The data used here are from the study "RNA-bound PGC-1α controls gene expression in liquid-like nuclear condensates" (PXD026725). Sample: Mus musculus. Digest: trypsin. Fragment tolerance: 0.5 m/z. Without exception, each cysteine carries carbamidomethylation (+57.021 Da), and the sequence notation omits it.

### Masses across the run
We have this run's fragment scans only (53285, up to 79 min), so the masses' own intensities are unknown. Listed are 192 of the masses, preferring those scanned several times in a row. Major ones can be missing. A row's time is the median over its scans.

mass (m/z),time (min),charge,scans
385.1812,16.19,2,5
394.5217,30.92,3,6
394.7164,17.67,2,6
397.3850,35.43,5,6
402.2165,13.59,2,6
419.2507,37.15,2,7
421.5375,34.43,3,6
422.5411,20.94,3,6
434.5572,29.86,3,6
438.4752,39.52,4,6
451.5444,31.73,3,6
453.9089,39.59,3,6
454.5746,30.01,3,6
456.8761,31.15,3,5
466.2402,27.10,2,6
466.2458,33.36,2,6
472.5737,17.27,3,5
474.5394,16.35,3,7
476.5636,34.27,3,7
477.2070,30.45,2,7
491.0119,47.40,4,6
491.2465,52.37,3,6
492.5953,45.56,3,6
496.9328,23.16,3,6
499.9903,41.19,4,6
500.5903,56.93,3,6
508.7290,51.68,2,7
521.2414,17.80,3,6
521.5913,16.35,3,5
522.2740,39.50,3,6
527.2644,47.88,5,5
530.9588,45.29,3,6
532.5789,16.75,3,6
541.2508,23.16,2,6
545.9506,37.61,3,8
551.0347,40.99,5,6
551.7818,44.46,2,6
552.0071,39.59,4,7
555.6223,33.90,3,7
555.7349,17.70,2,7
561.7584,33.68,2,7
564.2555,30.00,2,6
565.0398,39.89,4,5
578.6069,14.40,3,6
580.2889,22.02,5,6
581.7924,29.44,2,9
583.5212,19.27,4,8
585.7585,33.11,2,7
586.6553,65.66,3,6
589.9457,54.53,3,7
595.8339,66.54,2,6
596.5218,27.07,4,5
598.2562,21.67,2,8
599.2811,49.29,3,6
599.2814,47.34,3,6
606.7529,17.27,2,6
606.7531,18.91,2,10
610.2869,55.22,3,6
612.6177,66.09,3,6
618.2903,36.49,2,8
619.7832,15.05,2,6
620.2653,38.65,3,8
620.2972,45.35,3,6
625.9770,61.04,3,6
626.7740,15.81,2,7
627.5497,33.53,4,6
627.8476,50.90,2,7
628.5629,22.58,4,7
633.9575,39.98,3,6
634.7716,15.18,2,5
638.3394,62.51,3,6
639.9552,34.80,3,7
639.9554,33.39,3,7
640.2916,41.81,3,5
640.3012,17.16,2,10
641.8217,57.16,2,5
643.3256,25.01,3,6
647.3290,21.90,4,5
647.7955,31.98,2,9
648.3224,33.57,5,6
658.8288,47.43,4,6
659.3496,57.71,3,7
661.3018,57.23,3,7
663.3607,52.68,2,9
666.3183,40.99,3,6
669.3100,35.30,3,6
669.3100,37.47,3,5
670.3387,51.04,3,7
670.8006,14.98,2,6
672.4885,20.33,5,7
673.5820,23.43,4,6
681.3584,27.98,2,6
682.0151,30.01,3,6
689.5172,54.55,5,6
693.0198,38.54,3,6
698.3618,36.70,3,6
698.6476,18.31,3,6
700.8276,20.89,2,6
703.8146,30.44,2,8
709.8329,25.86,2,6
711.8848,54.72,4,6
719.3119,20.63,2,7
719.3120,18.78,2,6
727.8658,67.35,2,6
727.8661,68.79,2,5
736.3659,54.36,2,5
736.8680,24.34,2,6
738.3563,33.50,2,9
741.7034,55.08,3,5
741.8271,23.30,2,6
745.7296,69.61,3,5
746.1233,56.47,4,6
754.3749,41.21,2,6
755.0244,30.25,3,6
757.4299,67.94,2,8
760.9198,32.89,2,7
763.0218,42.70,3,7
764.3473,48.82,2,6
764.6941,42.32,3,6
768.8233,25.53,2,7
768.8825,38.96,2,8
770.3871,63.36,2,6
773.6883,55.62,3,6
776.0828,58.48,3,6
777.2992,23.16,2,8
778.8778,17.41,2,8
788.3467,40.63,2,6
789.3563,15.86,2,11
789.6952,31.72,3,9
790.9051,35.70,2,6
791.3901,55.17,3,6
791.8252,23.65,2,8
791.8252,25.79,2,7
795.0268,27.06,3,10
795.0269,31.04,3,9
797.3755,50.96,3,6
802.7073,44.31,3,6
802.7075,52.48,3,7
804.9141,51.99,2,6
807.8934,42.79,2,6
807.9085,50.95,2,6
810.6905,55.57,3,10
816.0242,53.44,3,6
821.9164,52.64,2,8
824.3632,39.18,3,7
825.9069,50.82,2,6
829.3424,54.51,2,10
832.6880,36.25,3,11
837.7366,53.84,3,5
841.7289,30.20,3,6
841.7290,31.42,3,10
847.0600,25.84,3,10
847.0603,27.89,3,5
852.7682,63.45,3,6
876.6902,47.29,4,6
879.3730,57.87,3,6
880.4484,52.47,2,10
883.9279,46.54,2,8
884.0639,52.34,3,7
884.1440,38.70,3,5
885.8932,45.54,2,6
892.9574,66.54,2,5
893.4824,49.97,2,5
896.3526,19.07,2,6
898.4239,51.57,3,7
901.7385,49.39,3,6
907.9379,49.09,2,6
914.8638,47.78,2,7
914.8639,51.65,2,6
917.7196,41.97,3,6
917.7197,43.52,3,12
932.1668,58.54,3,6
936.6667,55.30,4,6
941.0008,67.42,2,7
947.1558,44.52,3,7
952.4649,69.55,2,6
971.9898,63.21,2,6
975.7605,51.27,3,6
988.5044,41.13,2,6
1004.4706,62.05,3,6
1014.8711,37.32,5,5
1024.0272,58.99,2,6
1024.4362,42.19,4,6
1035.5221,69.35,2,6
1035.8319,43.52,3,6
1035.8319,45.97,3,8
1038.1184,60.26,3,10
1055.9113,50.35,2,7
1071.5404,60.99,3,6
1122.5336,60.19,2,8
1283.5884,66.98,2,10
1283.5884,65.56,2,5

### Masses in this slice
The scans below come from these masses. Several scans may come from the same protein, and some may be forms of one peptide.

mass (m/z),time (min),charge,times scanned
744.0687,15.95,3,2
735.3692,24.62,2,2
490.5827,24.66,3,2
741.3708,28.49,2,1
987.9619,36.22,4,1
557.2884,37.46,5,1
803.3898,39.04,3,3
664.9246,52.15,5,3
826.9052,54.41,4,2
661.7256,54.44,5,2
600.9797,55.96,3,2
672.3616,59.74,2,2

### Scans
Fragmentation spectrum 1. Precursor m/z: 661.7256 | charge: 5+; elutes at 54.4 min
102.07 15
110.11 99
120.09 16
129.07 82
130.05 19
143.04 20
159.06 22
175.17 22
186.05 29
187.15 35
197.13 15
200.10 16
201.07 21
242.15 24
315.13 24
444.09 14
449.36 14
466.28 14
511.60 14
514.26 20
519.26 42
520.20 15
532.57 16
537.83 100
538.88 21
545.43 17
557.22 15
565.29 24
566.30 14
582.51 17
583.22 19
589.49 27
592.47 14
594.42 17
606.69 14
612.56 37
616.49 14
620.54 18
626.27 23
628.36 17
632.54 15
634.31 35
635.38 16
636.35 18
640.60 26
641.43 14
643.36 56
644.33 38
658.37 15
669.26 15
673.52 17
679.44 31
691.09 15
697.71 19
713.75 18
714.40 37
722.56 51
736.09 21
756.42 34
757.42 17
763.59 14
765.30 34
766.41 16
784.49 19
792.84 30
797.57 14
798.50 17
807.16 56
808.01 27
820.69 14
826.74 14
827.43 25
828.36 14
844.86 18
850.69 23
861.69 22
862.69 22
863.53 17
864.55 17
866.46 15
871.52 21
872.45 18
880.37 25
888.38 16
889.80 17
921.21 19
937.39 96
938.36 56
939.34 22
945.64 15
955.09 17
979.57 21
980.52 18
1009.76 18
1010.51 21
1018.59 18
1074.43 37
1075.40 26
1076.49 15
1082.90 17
Rank 1: KANAEELASNLKQEGHNLGLLHGDMDQSER - high
Source protein: ATP-dependent RNA helicase DDX42 (Ddx42, Q810A7)
Fragment matches: H immonium 110.11, y1 175.17, b2 200.10, b5 514.26, y4 519.26, y4+i 520.20, y9(2+) 537.83, b17(3+) 612.56, b6-17 626.27, y5 634.31, b6 643.36, y18(3+) or y12(2+) 679.44, b7 756.42, b7+i 757.42, y6 765.30, y6+i 766.41, b15(2+) or y14(2+) 792.84, b8 827.43, b8+i 828.36, y7 880.37, y8 937.39, y8+i 938.36, b10-18 1010.51, y18(2+) 1018.59, y9 1074.43, y9+i 1075.40

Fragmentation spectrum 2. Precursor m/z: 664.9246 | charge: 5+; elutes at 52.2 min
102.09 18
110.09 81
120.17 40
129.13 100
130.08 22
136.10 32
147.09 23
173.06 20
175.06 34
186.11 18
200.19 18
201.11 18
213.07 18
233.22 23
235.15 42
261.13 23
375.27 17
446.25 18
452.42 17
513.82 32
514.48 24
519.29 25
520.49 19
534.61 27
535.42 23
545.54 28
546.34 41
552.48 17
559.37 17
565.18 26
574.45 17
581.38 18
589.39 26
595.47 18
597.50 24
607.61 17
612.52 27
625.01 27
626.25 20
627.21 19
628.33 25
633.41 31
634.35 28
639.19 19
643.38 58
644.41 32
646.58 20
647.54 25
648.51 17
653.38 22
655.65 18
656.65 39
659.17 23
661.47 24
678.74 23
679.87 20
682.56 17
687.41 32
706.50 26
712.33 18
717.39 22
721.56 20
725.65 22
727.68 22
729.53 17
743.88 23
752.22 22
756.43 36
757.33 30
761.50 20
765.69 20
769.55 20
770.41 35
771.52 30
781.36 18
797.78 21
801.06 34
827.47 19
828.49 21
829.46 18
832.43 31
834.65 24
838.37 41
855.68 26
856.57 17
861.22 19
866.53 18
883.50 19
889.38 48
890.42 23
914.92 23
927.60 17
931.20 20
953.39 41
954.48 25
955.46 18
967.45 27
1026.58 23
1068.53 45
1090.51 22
Relative to scan 1, the neutral mass is about 16.00 Da heavier. The peaks in common include that scan's b2, b6, b7, b8, y1, y4 and y5. Moved by the same mass, divided by the ion's charge: scan 1's y6 to 781.36, y8 to 953.39, y18(2+) to 1026.58.
Rank 1: KANAEELASNLKQEGHNLGLLHGDM[Oxidation]DQSER - high
Source protein: ATP-dependent RNA helicase DDX42 (Ddx42, Q810A7)
Fragment matches: H immonium 110.09, y1 175.06, b2 200.19, y4 519.29, y5 634.35, b6 643.38, b6+i 644.41, y12(2+) 687.41, b7 756.43, y6 781.36, y14(2+) 801.06, b8 827.47, y22(3+) 832.43, y8 953.39, y8+i 954.48, y18(2+) 1026.58, y9 or y19(2+) 1090.51

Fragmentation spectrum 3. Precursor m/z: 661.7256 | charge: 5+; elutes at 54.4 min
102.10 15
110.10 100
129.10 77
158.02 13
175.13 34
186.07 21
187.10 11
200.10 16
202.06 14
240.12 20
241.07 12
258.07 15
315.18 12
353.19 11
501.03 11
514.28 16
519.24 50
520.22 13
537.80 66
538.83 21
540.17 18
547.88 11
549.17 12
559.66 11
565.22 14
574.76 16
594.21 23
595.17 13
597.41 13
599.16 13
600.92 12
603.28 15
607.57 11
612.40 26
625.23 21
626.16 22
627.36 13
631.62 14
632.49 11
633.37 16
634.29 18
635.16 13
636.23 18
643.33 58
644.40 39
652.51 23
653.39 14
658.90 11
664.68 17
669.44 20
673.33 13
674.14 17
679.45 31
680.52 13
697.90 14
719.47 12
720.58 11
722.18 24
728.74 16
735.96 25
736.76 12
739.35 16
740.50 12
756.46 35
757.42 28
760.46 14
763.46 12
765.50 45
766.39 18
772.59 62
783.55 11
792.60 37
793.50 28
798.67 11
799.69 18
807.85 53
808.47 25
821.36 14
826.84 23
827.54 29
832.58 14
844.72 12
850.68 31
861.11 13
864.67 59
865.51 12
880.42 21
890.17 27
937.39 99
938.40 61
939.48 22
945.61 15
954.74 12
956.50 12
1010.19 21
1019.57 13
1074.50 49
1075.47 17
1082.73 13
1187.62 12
Same precursor as scan 1 and at about the same time. The peaks in common include that scan's y1, y4, y5, y6, y7, y8, y9 and y9(2+).
Rank 1: KANAEELASNLKQEGHNLGLLHGDMDQSER - high
Source protein: ATP-dependent RNA helicase DDX42 (Ddx42, Q810A7)
Fragment matches: H immonium 110.10, y1 175.13, b2 200.10, b5 514.28, y4 519.24, y4+i 520.22, y9(2+) 537.80, y5 634.29, b6 643.33, y18(3+) or y12(2+) 679.45, b7 756.46, y6 765.50, y6+i 766.39, b15(2+) 792.60, b8 827.54, y23(3+) 850.68, b16(2+) 861.11, y7 880.42, y16(2+) 890.17, y8 937.39, y8+i 938.40, y17(2+) 954.74, y9 1074.50, y9+i 1075.47, y19(2+) 1082.73, y10 1187.62

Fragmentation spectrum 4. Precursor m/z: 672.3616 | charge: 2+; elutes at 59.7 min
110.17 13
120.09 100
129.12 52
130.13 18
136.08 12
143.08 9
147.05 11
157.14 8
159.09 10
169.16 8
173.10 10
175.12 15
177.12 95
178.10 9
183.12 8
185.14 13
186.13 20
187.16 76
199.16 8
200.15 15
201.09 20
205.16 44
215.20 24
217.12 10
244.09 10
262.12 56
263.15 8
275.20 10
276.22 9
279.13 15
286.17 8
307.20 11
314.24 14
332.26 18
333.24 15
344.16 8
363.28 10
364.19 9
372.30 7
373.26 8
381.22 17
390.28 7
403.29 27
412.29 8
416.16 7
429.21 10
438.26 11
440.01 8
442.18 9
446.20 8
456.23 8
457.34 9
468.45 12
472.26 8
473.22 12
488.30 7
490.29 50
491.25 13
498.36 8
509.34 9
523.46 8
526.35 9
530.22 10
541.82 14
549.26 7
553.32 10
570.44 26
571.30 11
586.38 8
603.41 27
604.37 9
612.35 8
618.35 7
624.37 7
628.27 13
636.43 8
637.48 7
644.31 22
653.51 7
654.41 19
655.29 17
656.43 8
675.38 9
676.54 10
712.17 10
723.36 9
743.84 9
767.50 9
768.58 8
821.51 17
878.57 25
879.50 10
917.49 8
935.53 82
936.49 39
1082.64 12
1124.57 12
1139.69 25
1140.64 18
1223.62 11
Rank 1: GFGFGGFAISAGKK - high
Source protein: ATP-dependent RNA helicase DDX42 (Ddx42, Q810A7)
Fragment matches: F immonium 120.09, y1-18 129.12, y1 147.05, a2 177.12, b2-18 187.16, b2 205.16, b3-18 244.09, b3 262.12, y2 275.20, y3-18 314.24, y3 332.26, a4 381.22, y4 403.29, a5 438.26, y9(2+) 440.01, y10(2+) 468.45, y5-18 472.26, y5 490.29, y5+i 491.25, y11(2+) 541.82, y12(2+) 570.44, y6-17 586.38, y6 603.41, y6+i 604.37, b8-18 723.36, y8 821.51, y9 878.57, y9+i 879.50, y10 935.53, y10+i 936.49, y11 1082.64, y12 1139.69, y12+i 1140.64

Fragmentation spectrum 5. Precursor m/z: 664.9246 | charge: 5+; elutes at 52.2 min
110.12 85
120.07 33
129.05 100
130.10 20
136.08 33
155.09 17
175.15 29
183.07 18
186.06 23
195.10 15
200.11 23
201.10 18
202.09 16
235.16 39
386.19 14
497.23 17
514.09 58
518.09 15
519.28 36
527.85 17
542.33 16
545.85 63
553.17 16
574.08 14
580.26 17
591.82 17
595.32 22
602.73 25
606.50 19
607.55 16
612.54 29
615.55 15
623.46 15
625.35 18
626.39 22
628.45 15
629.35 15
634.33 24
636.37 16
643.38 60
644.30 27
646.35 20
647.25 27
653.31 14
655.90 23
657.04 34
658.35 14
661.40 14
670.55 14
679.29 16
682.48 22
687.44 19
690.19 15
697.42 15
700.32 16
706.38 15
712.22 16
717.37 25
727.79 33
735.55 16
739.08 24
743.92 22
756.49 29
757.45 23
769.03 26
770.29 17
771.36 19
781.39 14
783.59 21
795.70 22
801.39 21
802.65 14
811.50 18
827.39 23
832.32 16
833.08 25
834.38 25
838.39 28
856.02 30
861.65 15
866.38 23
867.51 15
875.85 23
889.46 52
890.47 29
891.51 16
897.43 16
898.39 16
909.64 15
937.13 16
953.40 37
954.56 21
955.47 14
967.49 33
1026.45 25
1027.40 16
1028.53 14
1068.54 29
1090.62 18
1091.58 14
The same precursor as scan 2 and at about the same time. Shared peaks include scan 2's b7, b8, y1, y4, y5, y6, y8 and y18(2+).
Rank 1: KANAEELASNLKQEGHNLGLLHGDM[Oxidation]DQSER - high
Source protein: ATP-dependent RNA helicase DDX42 (Ddx42, Q810A7)
Fragment matches: H immonium 110.12, y1 175.15, b2 200.11, b5-17 497.23, y4 519.28, y9(2+) 545.85, b6-18 625.35, y5 634.33, b6 643.38, b6+i 644.30, y19(3+) 727.79, b7 756.49, y6 781.39, b8 827.39, b9-17 897.43, y8 953.40, y8+i 954.56, y18(2+) 1026.45

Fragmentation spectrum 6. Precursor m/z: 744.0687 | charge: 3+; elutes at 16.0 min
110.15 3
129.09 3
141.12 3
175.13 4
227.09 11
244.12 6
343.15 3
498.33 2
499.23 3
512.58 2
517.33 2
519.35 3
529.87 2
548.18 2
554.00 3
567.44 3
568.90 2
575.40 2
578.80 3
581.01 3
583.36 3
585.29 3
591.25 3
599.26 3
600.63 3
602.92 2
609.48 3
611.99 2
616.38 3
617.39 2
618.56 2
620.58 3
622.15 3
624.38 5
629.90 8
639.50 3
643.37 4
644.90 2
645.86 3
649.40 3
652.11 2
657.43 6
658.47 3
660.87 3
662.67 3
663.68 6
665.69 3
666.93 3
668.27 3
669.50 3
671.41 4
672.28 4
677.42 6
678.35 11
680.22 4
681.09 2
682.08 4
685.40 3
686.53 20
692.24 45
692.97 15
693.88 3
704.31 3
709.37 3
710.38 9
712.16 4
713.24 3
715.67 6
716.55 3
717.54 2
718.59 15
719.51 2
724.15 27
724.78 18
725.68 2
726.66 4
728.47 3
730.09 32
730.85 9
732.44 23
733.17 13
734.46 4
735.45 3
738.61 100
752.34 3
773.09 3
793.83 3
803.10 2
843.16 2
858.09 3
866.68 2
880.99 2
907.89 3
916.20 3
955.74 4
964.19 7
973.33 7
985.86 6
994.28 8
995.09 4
Rank 1: SRPETGRPRPKGPEGERPAR - high
Source protein: Small ribosomal subunit protein eS10 (Rps10, P63325)
Fragment matches: y1 175.13, b2-17 227.09, b2 244.12, y4 499.23, y6 685.40, y13(2+) 724.15

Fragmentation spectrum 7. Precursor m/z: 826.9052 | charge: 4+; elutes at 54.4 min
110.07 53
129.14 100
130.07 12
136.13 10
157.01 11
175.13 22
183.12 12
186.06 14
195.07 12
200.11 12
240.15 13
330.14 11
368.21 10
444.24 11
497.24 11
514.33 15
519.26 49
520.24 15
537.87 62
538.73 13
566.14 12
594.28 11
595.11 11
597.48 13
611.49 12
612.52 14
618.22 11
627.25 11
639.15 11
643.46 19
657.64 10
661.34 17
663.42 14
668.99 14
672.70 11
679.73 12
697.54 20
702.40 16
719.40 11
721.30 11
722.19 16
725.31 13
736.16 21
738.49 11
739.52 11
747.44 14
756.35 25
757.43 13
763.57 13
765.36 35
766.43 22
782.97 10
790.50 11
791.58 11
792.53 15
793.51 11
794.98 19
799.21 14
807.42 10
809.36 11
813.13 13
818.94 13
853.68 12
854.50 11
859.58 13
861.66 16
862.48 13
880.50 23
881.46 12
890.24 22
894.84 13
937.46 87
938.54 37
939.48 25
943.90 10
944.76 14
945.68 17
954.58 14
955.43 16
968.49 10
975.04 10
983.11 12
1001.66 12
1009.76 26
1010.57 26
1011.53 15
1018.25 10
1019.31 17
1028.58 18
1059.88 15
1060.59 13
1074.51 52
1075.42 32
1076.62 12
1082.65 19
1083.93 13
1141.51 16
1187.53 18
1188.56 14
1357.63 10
Same neutral mass as scan 1, at another charge and at about the same time. Shared peaks include that scan's b7, y1, y4, y6, y7, y8, y9 and y9(2+).
Rank 1: KANAEELASNLKQEGHNLGLLHGDMDQSER - high
Source protein: ATP-dependent RNA helicase DDX42 (Ddx42, Q810A7)
Fragment matches: H immonium 110.07, y1 175.13, b2-17 183.12, b2 200.11, b4-17 368.21, b5-17 497.24, b5 514.33, y4 519.26, y4+i 520.24, y9(2+) 537.87, b7 756.35, b7+i 757.43, y6 765.36, y6+i 766.43, b15(2+) 792.53, y15(2+) 861.66, y7 880.50, y7+i 881.46, y16(2+) 890.24, y8 937.46, y8+i 938.54, y17(2+) 954.58, b10 1028.58, b20(2+) or y29(3+) 1059.88, y9 1074.51, y9+i 1075.42, y19(2+) 1082.65, y10 1187.53, y10+i 1188.56, y12 1357.63

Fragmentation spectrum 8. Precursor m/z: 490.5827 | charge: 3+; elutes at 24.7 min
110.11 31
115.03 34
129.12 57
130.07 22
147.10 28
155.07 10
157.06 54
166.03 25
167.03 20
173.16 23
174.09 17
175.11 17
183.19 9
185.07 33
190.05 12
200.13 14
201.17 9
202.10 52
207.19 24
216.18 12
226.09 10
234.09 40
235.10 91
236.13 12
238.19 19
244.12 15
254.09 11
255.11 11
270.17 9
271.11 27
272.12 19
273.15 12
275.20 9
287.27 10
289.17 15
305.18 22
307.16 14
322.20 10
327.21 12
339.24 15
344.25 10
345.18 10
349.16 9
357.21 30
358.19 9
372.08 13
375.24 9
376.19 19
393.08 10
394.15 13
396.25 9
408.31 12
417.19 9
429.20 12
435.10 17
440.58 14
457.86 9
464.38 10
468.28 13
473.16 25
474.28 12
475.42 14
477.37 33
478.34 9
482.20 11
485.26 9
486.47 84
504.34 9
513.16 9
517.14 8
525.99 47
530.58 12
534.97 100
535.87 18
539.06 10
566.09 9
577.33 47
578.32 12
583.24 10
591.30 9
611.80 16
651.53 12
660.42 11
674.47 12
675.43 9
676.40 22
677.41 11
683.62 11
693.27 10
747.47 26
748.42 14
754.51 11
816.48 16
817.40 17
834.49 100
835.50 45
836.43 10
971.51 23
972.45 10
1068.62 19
Rank 1: SNSLPHSAVSNAASK - high
Source protein: WD repeat-containing protein 20 (Wdr20, Q3UWE6)
Fragment matches: H immonium 110.11, y1-18 129.12, y1 147.10, b2-17 185.07, b2 202.10, y2-18 216.18, y2 234.09, b3-18 271.11, b3 289.17, y3 305.18, y11(3+) 357.21, y4 376.19, y10(2+) 486.47, y11(2+) 534.97, y6 577.33, y6+i 578.32, y12(2+) 591.30, y7 676.40, y7+i 677.41, y8 747.47, y8+i 748.42, y9 834.49, y9+i 835.50, y10 971.51, y10+i 972.45, y11 1068.62

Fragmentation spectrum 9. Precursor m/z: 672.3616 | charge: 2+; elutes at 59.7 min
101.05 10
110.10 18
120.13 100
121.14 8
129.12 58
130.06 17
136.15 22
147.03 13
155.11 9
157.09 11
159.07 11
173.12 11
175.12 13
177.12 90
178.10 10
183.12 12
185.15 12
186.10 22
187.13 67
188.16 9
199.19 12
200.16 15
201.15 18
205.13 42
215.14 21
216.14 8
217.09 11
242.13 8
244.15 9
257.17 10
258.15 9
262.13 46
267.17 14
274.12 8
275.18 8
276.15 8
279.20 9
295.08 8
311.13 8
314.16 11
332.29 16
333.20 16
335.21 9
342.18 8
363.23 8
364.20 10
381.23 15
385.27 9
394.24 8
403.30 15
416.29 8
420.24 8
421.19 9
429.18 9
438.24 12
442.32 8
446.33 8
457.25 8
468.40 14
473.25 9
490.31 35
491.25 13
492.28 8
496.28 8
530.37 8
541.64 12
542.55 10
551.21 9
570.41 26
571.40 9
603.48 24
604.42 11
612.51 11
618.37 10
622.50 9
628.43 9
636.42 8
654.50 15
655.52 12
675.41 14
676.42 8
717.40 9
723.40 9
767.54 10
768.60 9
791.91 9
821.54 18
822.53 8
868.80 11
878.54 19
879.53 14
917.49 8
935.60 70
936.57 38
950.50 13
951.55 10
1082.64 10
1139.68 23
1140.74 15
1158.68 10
The same precursor as scan 4 and at about the same time. The peaks in common include that scan's y6, y8, y9, y10, y10(2+), y11, y12 and y12(2+).
Rank 1: GFGFGGFAISAGKK - high
Source protein: ATP-dependent RNA helicase DDX42 (Ddx42, Q810A7)
Fragment matches: F immonium 120.13, y1-18 129.12, y1 147.03, a2 177.12, b2-18 187.13, b2 205.13, b3-18 244.15, b3 262.13, y3 332.29, a4 381.23, y4-18 385.27, y4 403.30, a5 438.24, y10(2+) 468.40, y5 490.31, y5+i 491.25, y12(2+) 570.41, y6 603.48, y6+i 604.42, b8-18 723.40, y8 821.54, y8+i 822.53, y9 878.54, y10 935.60, y10+i 936.57, y11 1082.64, y12 1139.68, y12+i 1140.74

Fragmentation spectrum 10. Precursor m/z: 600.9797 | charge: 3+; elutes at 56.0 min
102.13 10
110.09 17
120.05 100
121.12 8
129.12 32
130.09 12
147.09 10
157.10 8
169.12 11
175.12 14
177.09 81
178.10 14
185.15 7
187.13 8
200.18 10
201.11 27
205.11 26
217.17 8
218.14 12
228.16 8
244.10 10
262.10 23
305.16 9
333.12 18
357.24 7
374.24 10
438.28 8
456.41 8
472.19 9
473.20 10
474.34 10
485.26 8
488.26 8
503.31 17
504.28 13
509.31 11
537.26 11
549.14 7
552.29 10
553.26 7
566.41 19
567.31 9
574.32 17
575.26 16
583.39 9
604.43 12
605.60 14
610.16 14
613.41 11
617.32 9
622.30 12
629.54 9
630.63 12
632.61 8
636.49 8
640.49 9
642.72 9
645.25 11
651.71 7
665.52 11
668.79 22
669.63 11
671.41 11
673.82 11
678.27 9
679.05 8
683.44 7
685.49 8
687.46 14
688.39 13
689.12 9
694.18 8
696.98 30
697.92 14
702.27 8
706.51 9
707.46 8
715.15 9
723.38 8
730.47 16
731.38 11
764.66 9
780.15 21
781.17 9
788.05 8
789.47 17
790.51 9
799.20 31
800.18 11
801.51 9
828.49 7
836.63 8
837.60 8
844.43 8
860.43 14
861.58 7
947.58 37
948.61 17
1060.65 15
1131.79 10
Relative to scan 4, the neutral mass is about 457.21 Da heavier. Recurring here: that scan's b2, b3 and y1. Moved by the same mass, divided by the ion's charge: scan 4's y3 to 789.47 (y7 here), y4 to 860.43 (y8 here), y5 to 947.58 (y9 here), y6 to 1060.65 (y10 here), y10(2+) to 696.98 (y14(2+) here).
Rank 1: GFGFGGFAISAGKKEEAK - high
Source protein: ATP-dependent RNA helicase DDX42 (Ddx42, Q810A7)
Fragment matches: F immonium 120.05, y1-18 129.12, y1 147.09, a2 177.09, b2-18 187.13, y2-18 200.18, y2-17 201.11, b2 205.11, y2 218.14, b3-18 244.10, b3 262.10, a5 438.28, y11(2+) 566.41, y5 604.43, y14(2+) 696.98, b8-18 723.38, y7 789.47, y7+i 790.51, y16(2+) 799.20, y8 860.43, y8+i 861.58, y9 947.58, y9+i 948.61, y10 1060.65

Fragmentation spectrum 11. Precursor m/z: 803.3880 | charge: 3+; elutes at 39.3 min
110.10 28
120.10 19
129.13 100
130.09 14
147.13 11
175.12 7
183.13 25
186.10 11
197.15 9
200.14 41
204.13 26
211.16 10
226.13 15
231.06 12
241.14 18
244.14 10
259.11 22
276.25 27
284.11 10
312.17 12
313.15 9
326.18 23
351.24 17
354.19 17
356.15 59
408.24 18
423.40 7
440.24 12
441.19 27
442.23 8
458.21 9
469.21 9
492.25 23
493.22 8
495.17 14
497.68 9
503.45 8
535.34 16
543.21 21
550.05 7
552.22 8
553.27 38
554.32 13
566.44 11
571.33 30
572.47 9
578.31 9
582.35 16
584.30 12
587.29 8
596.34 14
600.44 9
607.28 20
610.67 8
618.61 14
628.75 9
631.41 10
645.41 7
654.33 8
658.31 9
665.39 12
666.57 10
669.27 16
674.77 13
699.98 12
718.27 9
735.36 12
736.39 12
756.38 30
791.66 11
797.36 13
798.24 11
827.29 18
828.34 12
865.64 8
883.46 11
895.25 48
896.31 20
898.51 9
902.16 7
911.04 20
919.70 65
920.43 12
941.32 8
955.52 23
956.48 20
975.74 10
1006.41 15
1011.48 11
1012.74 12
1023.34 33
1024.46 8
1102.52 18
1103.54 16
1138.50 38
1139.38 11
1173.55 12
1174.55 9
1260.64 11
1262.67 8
Rank 1: EEAKLPQQSHSAFGAASSSSGFGK - high
Source protein: ATP-dependent RNA helicase DDX42 (Ddx42, Q810A7)
Fragment matches: H immonium 110.10, F immonium 120.10, y1-18 129.13, y1 147.13, y2-18 186.10, y2 204.13, b2-18 241.14, b2 259.11, b3-18 312.17, y3 351.24, y4 408.24, b4-18 440.24, b4-17 441.19, b4-17+i 442.23, b4 458.21, y5 495.17, b5-18 553.27, b5 571.33, b5+i 572.47, y6 582.35, y13(2+) 587.29, y7 669.27, y8 756.38, b15(2+) 791.66, y9 or b16(2+) 827.29, y10 898.51, y19(2+) 919.70, y11 955.52, b9 1011.48, y12 1102.52, y12+i 1103.54, y13 1173.55, y13+i 1174.55, y14 1260.64

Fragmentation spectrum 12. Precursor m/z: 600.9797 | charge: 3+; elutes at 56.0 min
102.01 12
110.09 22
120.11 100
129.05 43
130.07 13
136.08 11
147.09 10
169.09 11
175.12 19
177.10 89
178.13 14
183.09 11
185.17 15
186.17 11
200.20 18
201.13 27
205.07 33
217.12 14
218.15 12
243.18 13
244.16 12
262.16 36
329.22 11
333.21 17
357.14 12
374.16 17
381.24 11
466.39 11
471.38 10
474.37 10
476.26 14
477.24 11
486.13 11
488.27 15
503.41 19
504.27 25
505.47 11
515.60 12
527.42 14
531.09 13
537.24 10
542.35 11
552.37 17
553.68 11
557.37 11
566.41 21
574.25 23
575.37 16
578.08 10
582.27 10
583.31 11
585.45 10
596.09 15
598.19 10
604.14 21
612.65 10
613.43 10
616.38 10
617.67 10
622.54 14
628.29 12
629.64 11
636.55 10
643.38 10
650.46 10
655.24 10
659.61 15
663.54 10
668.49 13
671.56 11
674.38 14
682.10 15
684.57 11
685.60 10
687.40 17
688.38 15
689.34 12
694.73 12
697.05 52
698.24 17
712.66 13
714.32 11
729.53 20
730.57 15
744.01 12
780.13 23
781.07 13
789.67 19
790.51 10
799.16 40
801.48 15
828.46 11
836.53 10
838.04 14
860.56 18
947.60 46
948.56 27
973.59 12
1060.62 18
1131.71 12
Same precursor as scan 10 and at about the same time. Shared peaks include scan 10's y1, y2, y8, y9, y10, y11(2+), y14(2+) and y16(2+).
Rank 1: GFGFGGFAISAGKKEEAK - high
Source protein: ATP-dependent RNA helicase DDX42 (Ddx42, Q810A7)
Fragment matches: F immonium 120.11, y1-18 129.05, y1 147.09, a2 177.10, y2-18 200.20, y2-17 201.13, b2 205.07, y2 218.15, b3 262.16, y3-18 329.22, a4 381.24, b10(2+) 471.38, y9(2+) 474.37, y4 476.26, y10(2+) 531.09, y11(2+) 566.41, b14(2+) 663.54, y13(2+) 668.49, y14(2+) 697.05, y16(2+) 799.16, y8 860.56, y9 947.60, y9+i 948.56, y10 1060.62, y11 1131.71

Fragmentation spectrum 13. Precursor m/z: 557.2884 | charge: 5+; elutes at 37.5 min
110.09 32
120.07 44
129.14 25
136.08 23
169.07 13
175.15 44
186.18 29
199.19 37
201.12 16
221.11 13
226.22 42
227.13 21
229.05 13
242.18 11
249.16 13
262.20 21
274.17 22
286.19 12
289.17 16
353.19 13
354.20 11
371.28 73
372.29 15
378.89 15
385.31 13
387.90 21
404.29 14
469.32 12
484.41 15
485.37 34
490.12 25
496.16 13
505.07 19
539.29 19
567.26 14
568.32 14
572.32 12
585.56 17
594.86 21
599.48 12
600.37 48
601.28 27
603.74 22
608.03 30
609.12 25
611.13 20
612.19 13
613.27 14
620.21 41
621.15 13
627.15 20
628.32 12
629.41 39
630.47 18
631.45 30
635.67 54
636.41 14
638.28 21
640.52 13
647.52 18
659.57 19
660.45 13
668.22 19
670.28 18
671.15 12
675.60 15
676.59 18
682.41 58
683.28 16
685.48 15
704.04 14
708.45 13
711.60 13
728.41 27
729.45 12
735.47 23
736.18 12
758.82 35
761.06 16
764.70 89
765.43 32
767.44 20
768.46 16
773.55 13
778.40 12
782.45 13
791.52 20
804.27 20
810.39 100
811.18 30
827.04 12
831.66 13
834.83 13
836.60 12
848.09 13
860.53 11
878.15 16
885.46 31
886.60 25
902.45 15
Rank 1: LLQHSEYSRPNRVPFNSQGSNPVR - high
Source protein: WD repeat-containing protein 20 (Wdr20, Q3UWE6)
Fragment matches: H immonium 110.09, F immonium 120.07, Y immonium 136.08, y1 175.15, a2 199.19, y2 274.17, y3 371.28, y3+i 372.29, y4 485.37, y5 572.32, y6 629.41, y6+i 630.47, b6 708.45, y20(3+) 764.70, y21(3+) 810.39

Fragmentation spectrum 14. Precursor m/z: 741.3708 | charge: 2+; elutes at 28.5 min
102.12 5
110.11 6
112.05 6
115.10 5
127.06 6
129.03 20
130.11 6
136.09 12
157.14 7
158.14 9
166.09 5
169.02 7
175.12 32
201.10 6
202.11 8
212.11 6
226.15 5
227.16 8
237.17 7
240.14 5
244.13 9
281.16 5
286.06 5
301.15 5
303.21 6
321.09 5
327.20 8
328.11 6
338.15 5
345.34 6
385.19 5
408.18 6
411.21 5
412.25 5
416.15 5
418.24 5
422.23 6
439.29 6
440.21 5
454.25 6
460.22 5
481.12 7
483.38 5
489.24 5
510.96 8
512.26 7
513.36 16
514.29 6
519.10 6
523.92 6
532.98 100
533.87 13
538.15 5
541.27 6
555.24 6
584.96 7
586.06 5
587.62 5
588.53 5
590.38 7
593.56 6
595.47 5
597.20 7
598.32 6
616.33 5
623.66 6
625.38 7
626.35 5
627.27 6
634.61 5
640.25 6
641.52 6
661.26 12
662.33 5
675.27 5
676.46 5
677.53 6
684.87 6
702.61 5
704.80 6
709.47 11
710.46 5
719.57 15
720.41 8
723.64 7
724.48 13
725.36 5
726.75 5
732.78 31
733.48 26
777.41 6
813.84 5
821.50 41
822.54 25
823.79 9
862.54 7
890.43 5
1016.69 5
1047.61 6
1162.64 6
Rank 1: NSTDSRPVSVTYR - high
Source protein: WD repeat-containing protein 20 (Wdr20, Q3UWE6)
Fragment matches: Y immonium 136.09, y1-18 157.14, y1-17 158.14, y1 175.12, b2 202.11, b3-17 286.06, b3 303.21, y2 338.15, b4 418.24, y3-17 422.23, y3 439.29, b10-18(2+) 513.36, y9(2+) 532.98, y5 625.38, b6 661.26, b6+i 662.33, y6 724.48, y6+i 725.36, precursor-18(2+) 732.78, y7 821.50, y7+i 822.54, y9-17 1047.61, y10-17 1162.64

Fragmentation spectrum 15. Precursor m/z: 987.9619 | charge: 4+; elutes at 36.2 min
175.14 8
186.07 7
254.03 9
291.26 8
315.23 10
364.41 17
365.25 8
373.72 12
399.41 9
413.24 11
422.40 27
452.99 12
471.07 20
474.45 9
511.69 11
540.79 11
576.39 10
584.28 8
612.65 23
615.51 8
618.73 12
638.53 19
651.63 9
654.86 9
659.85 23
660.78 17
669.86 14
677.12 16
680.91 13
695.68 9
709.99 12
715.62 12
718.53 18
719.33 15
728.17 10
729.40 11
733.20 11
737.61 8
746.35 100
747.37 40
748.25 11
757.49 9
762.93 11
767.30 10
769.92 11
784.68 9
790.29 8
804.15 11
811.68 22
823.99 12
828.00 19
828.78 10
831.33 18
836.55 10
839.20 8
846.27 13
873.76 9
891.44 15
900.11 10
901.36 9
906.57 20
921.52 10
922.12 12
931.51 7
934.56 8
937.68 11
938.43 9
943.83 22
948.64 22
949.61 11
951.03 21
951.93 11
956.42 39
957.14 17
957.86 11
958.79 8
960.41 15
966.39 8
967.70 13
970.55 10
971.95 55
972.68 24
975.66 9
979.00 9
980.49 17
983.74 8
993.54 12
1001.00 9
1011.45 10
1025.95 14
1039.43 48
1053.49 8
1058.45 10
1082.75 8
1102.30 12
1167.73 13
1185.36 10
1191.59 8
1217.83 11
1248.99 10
Rank 1: unidentified

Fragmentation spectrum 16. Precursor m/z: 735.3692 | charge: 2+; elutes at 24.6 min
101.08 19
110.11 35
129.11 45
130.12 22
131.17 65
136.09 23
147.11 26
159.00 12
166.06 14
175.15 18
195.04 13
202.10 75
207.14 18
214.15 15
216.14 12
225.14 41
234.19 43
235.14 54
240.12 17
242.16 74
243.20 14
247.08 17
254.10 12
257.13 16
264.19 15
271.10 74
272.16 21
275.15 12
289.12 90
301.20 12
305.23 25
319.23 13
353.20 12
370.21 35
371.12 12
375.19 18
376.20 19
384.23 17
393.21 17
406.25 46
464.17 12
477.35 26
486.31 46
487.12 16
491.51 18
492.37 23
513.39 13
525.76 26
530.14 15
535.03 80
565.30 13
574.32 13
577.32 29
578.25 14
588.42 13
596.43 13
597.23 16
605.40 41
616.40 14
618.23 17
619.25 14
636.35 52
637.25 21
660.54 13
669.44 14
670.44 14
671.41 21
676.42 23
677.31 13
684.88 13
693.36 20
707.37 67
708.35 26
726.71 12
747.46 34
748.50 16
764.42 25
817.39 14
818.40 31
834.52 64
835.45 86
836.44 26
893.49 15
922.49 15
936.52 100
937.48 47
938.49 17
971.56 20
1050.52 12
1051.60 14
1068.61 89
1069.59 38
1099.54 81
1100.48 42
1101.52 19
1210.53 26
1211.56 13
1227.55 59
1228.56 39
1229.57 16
Same neutral mass as scan 8, at another charge and at about the same time. Shared peaks include that scan's y6, y7, y8, y9, y10, y10(2+), y11 and y11(2+).
Rank 1: SNSLPHSAVSNAASK - high
Source protein: WD repeat-containing protein 20 (Wdr20, Q3UWE6)
Fragment matches: H immonium 110.11, y1-18 129.11, y1 147.11, b2 202.10, y2-18 216.14, y2 234.19, b3-18 271.10, b3 289.12, y3 305.23, y4 376.20, b4-18 384.23, y10(2+) 486.31, y11(2+) 535.03, y6 577.32, y6+i 578.25, b6 636.35, b6+i 637.25, y7 676.42, y7+i 677.31, y8 747.46, y8+i 748.50, y9 834.52, b9 893.49, y10 971.56, y11-17 1051.60, y11 1068.61, y11+i 1069.59

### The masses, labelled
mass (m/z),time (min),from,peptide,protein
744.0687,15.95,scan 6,SRPETGRPRPKGPEGERPAR,Rps10
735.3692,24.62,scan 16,SNSLPHSAVSNAASK,Wdr20
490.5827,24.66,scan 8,SNSLPHSAVSNAASK,Wdr20
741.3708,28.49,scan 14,NSTDSRPVSVTYR,Wdr20
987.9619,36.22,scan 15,unknown,-
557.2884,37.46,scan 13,LLQHSEYSRPNRVPFNSQGSNPVR,Wdr20
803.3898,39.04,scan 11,EEAKLPQQSHSAFGAASSSSGFGK,Ddx42
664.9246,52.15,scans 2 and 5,KANAEELASNLKQEGHNLGLLHGDM[Oxidation]DQSER,Ddx42
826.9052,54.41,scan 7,KANAEELASNLKQEGHNLGLLHGDMDQSER,Ddx42
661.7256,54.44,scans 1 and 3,KANAEELASNLKQEGHNLGLLHGDMDQSER,Ddx42
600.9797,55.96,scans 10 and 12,GFGFGGFAISAGKKEEAK,Ddx42
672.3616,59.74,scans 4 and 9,GFGFGGFAISAGKK,Ddx42

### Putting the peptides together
- Scans 1, 2, 3, 4, 5, 7, 9, 10, 11 and 12: 4 peptides of ATP-dependent RNA helicase DDX42 (Ddx42, Q810A7). These scans cover residues 13-50 and 508-537 of its 929 residues.
- Scans 8, 13, 14 and 16: 3 peptides of WD repeat-containing protein 20 (Wdr20, Q3UWE6). These scans cover residues 26-49, 356-368 and 432-446 of its 569 residues.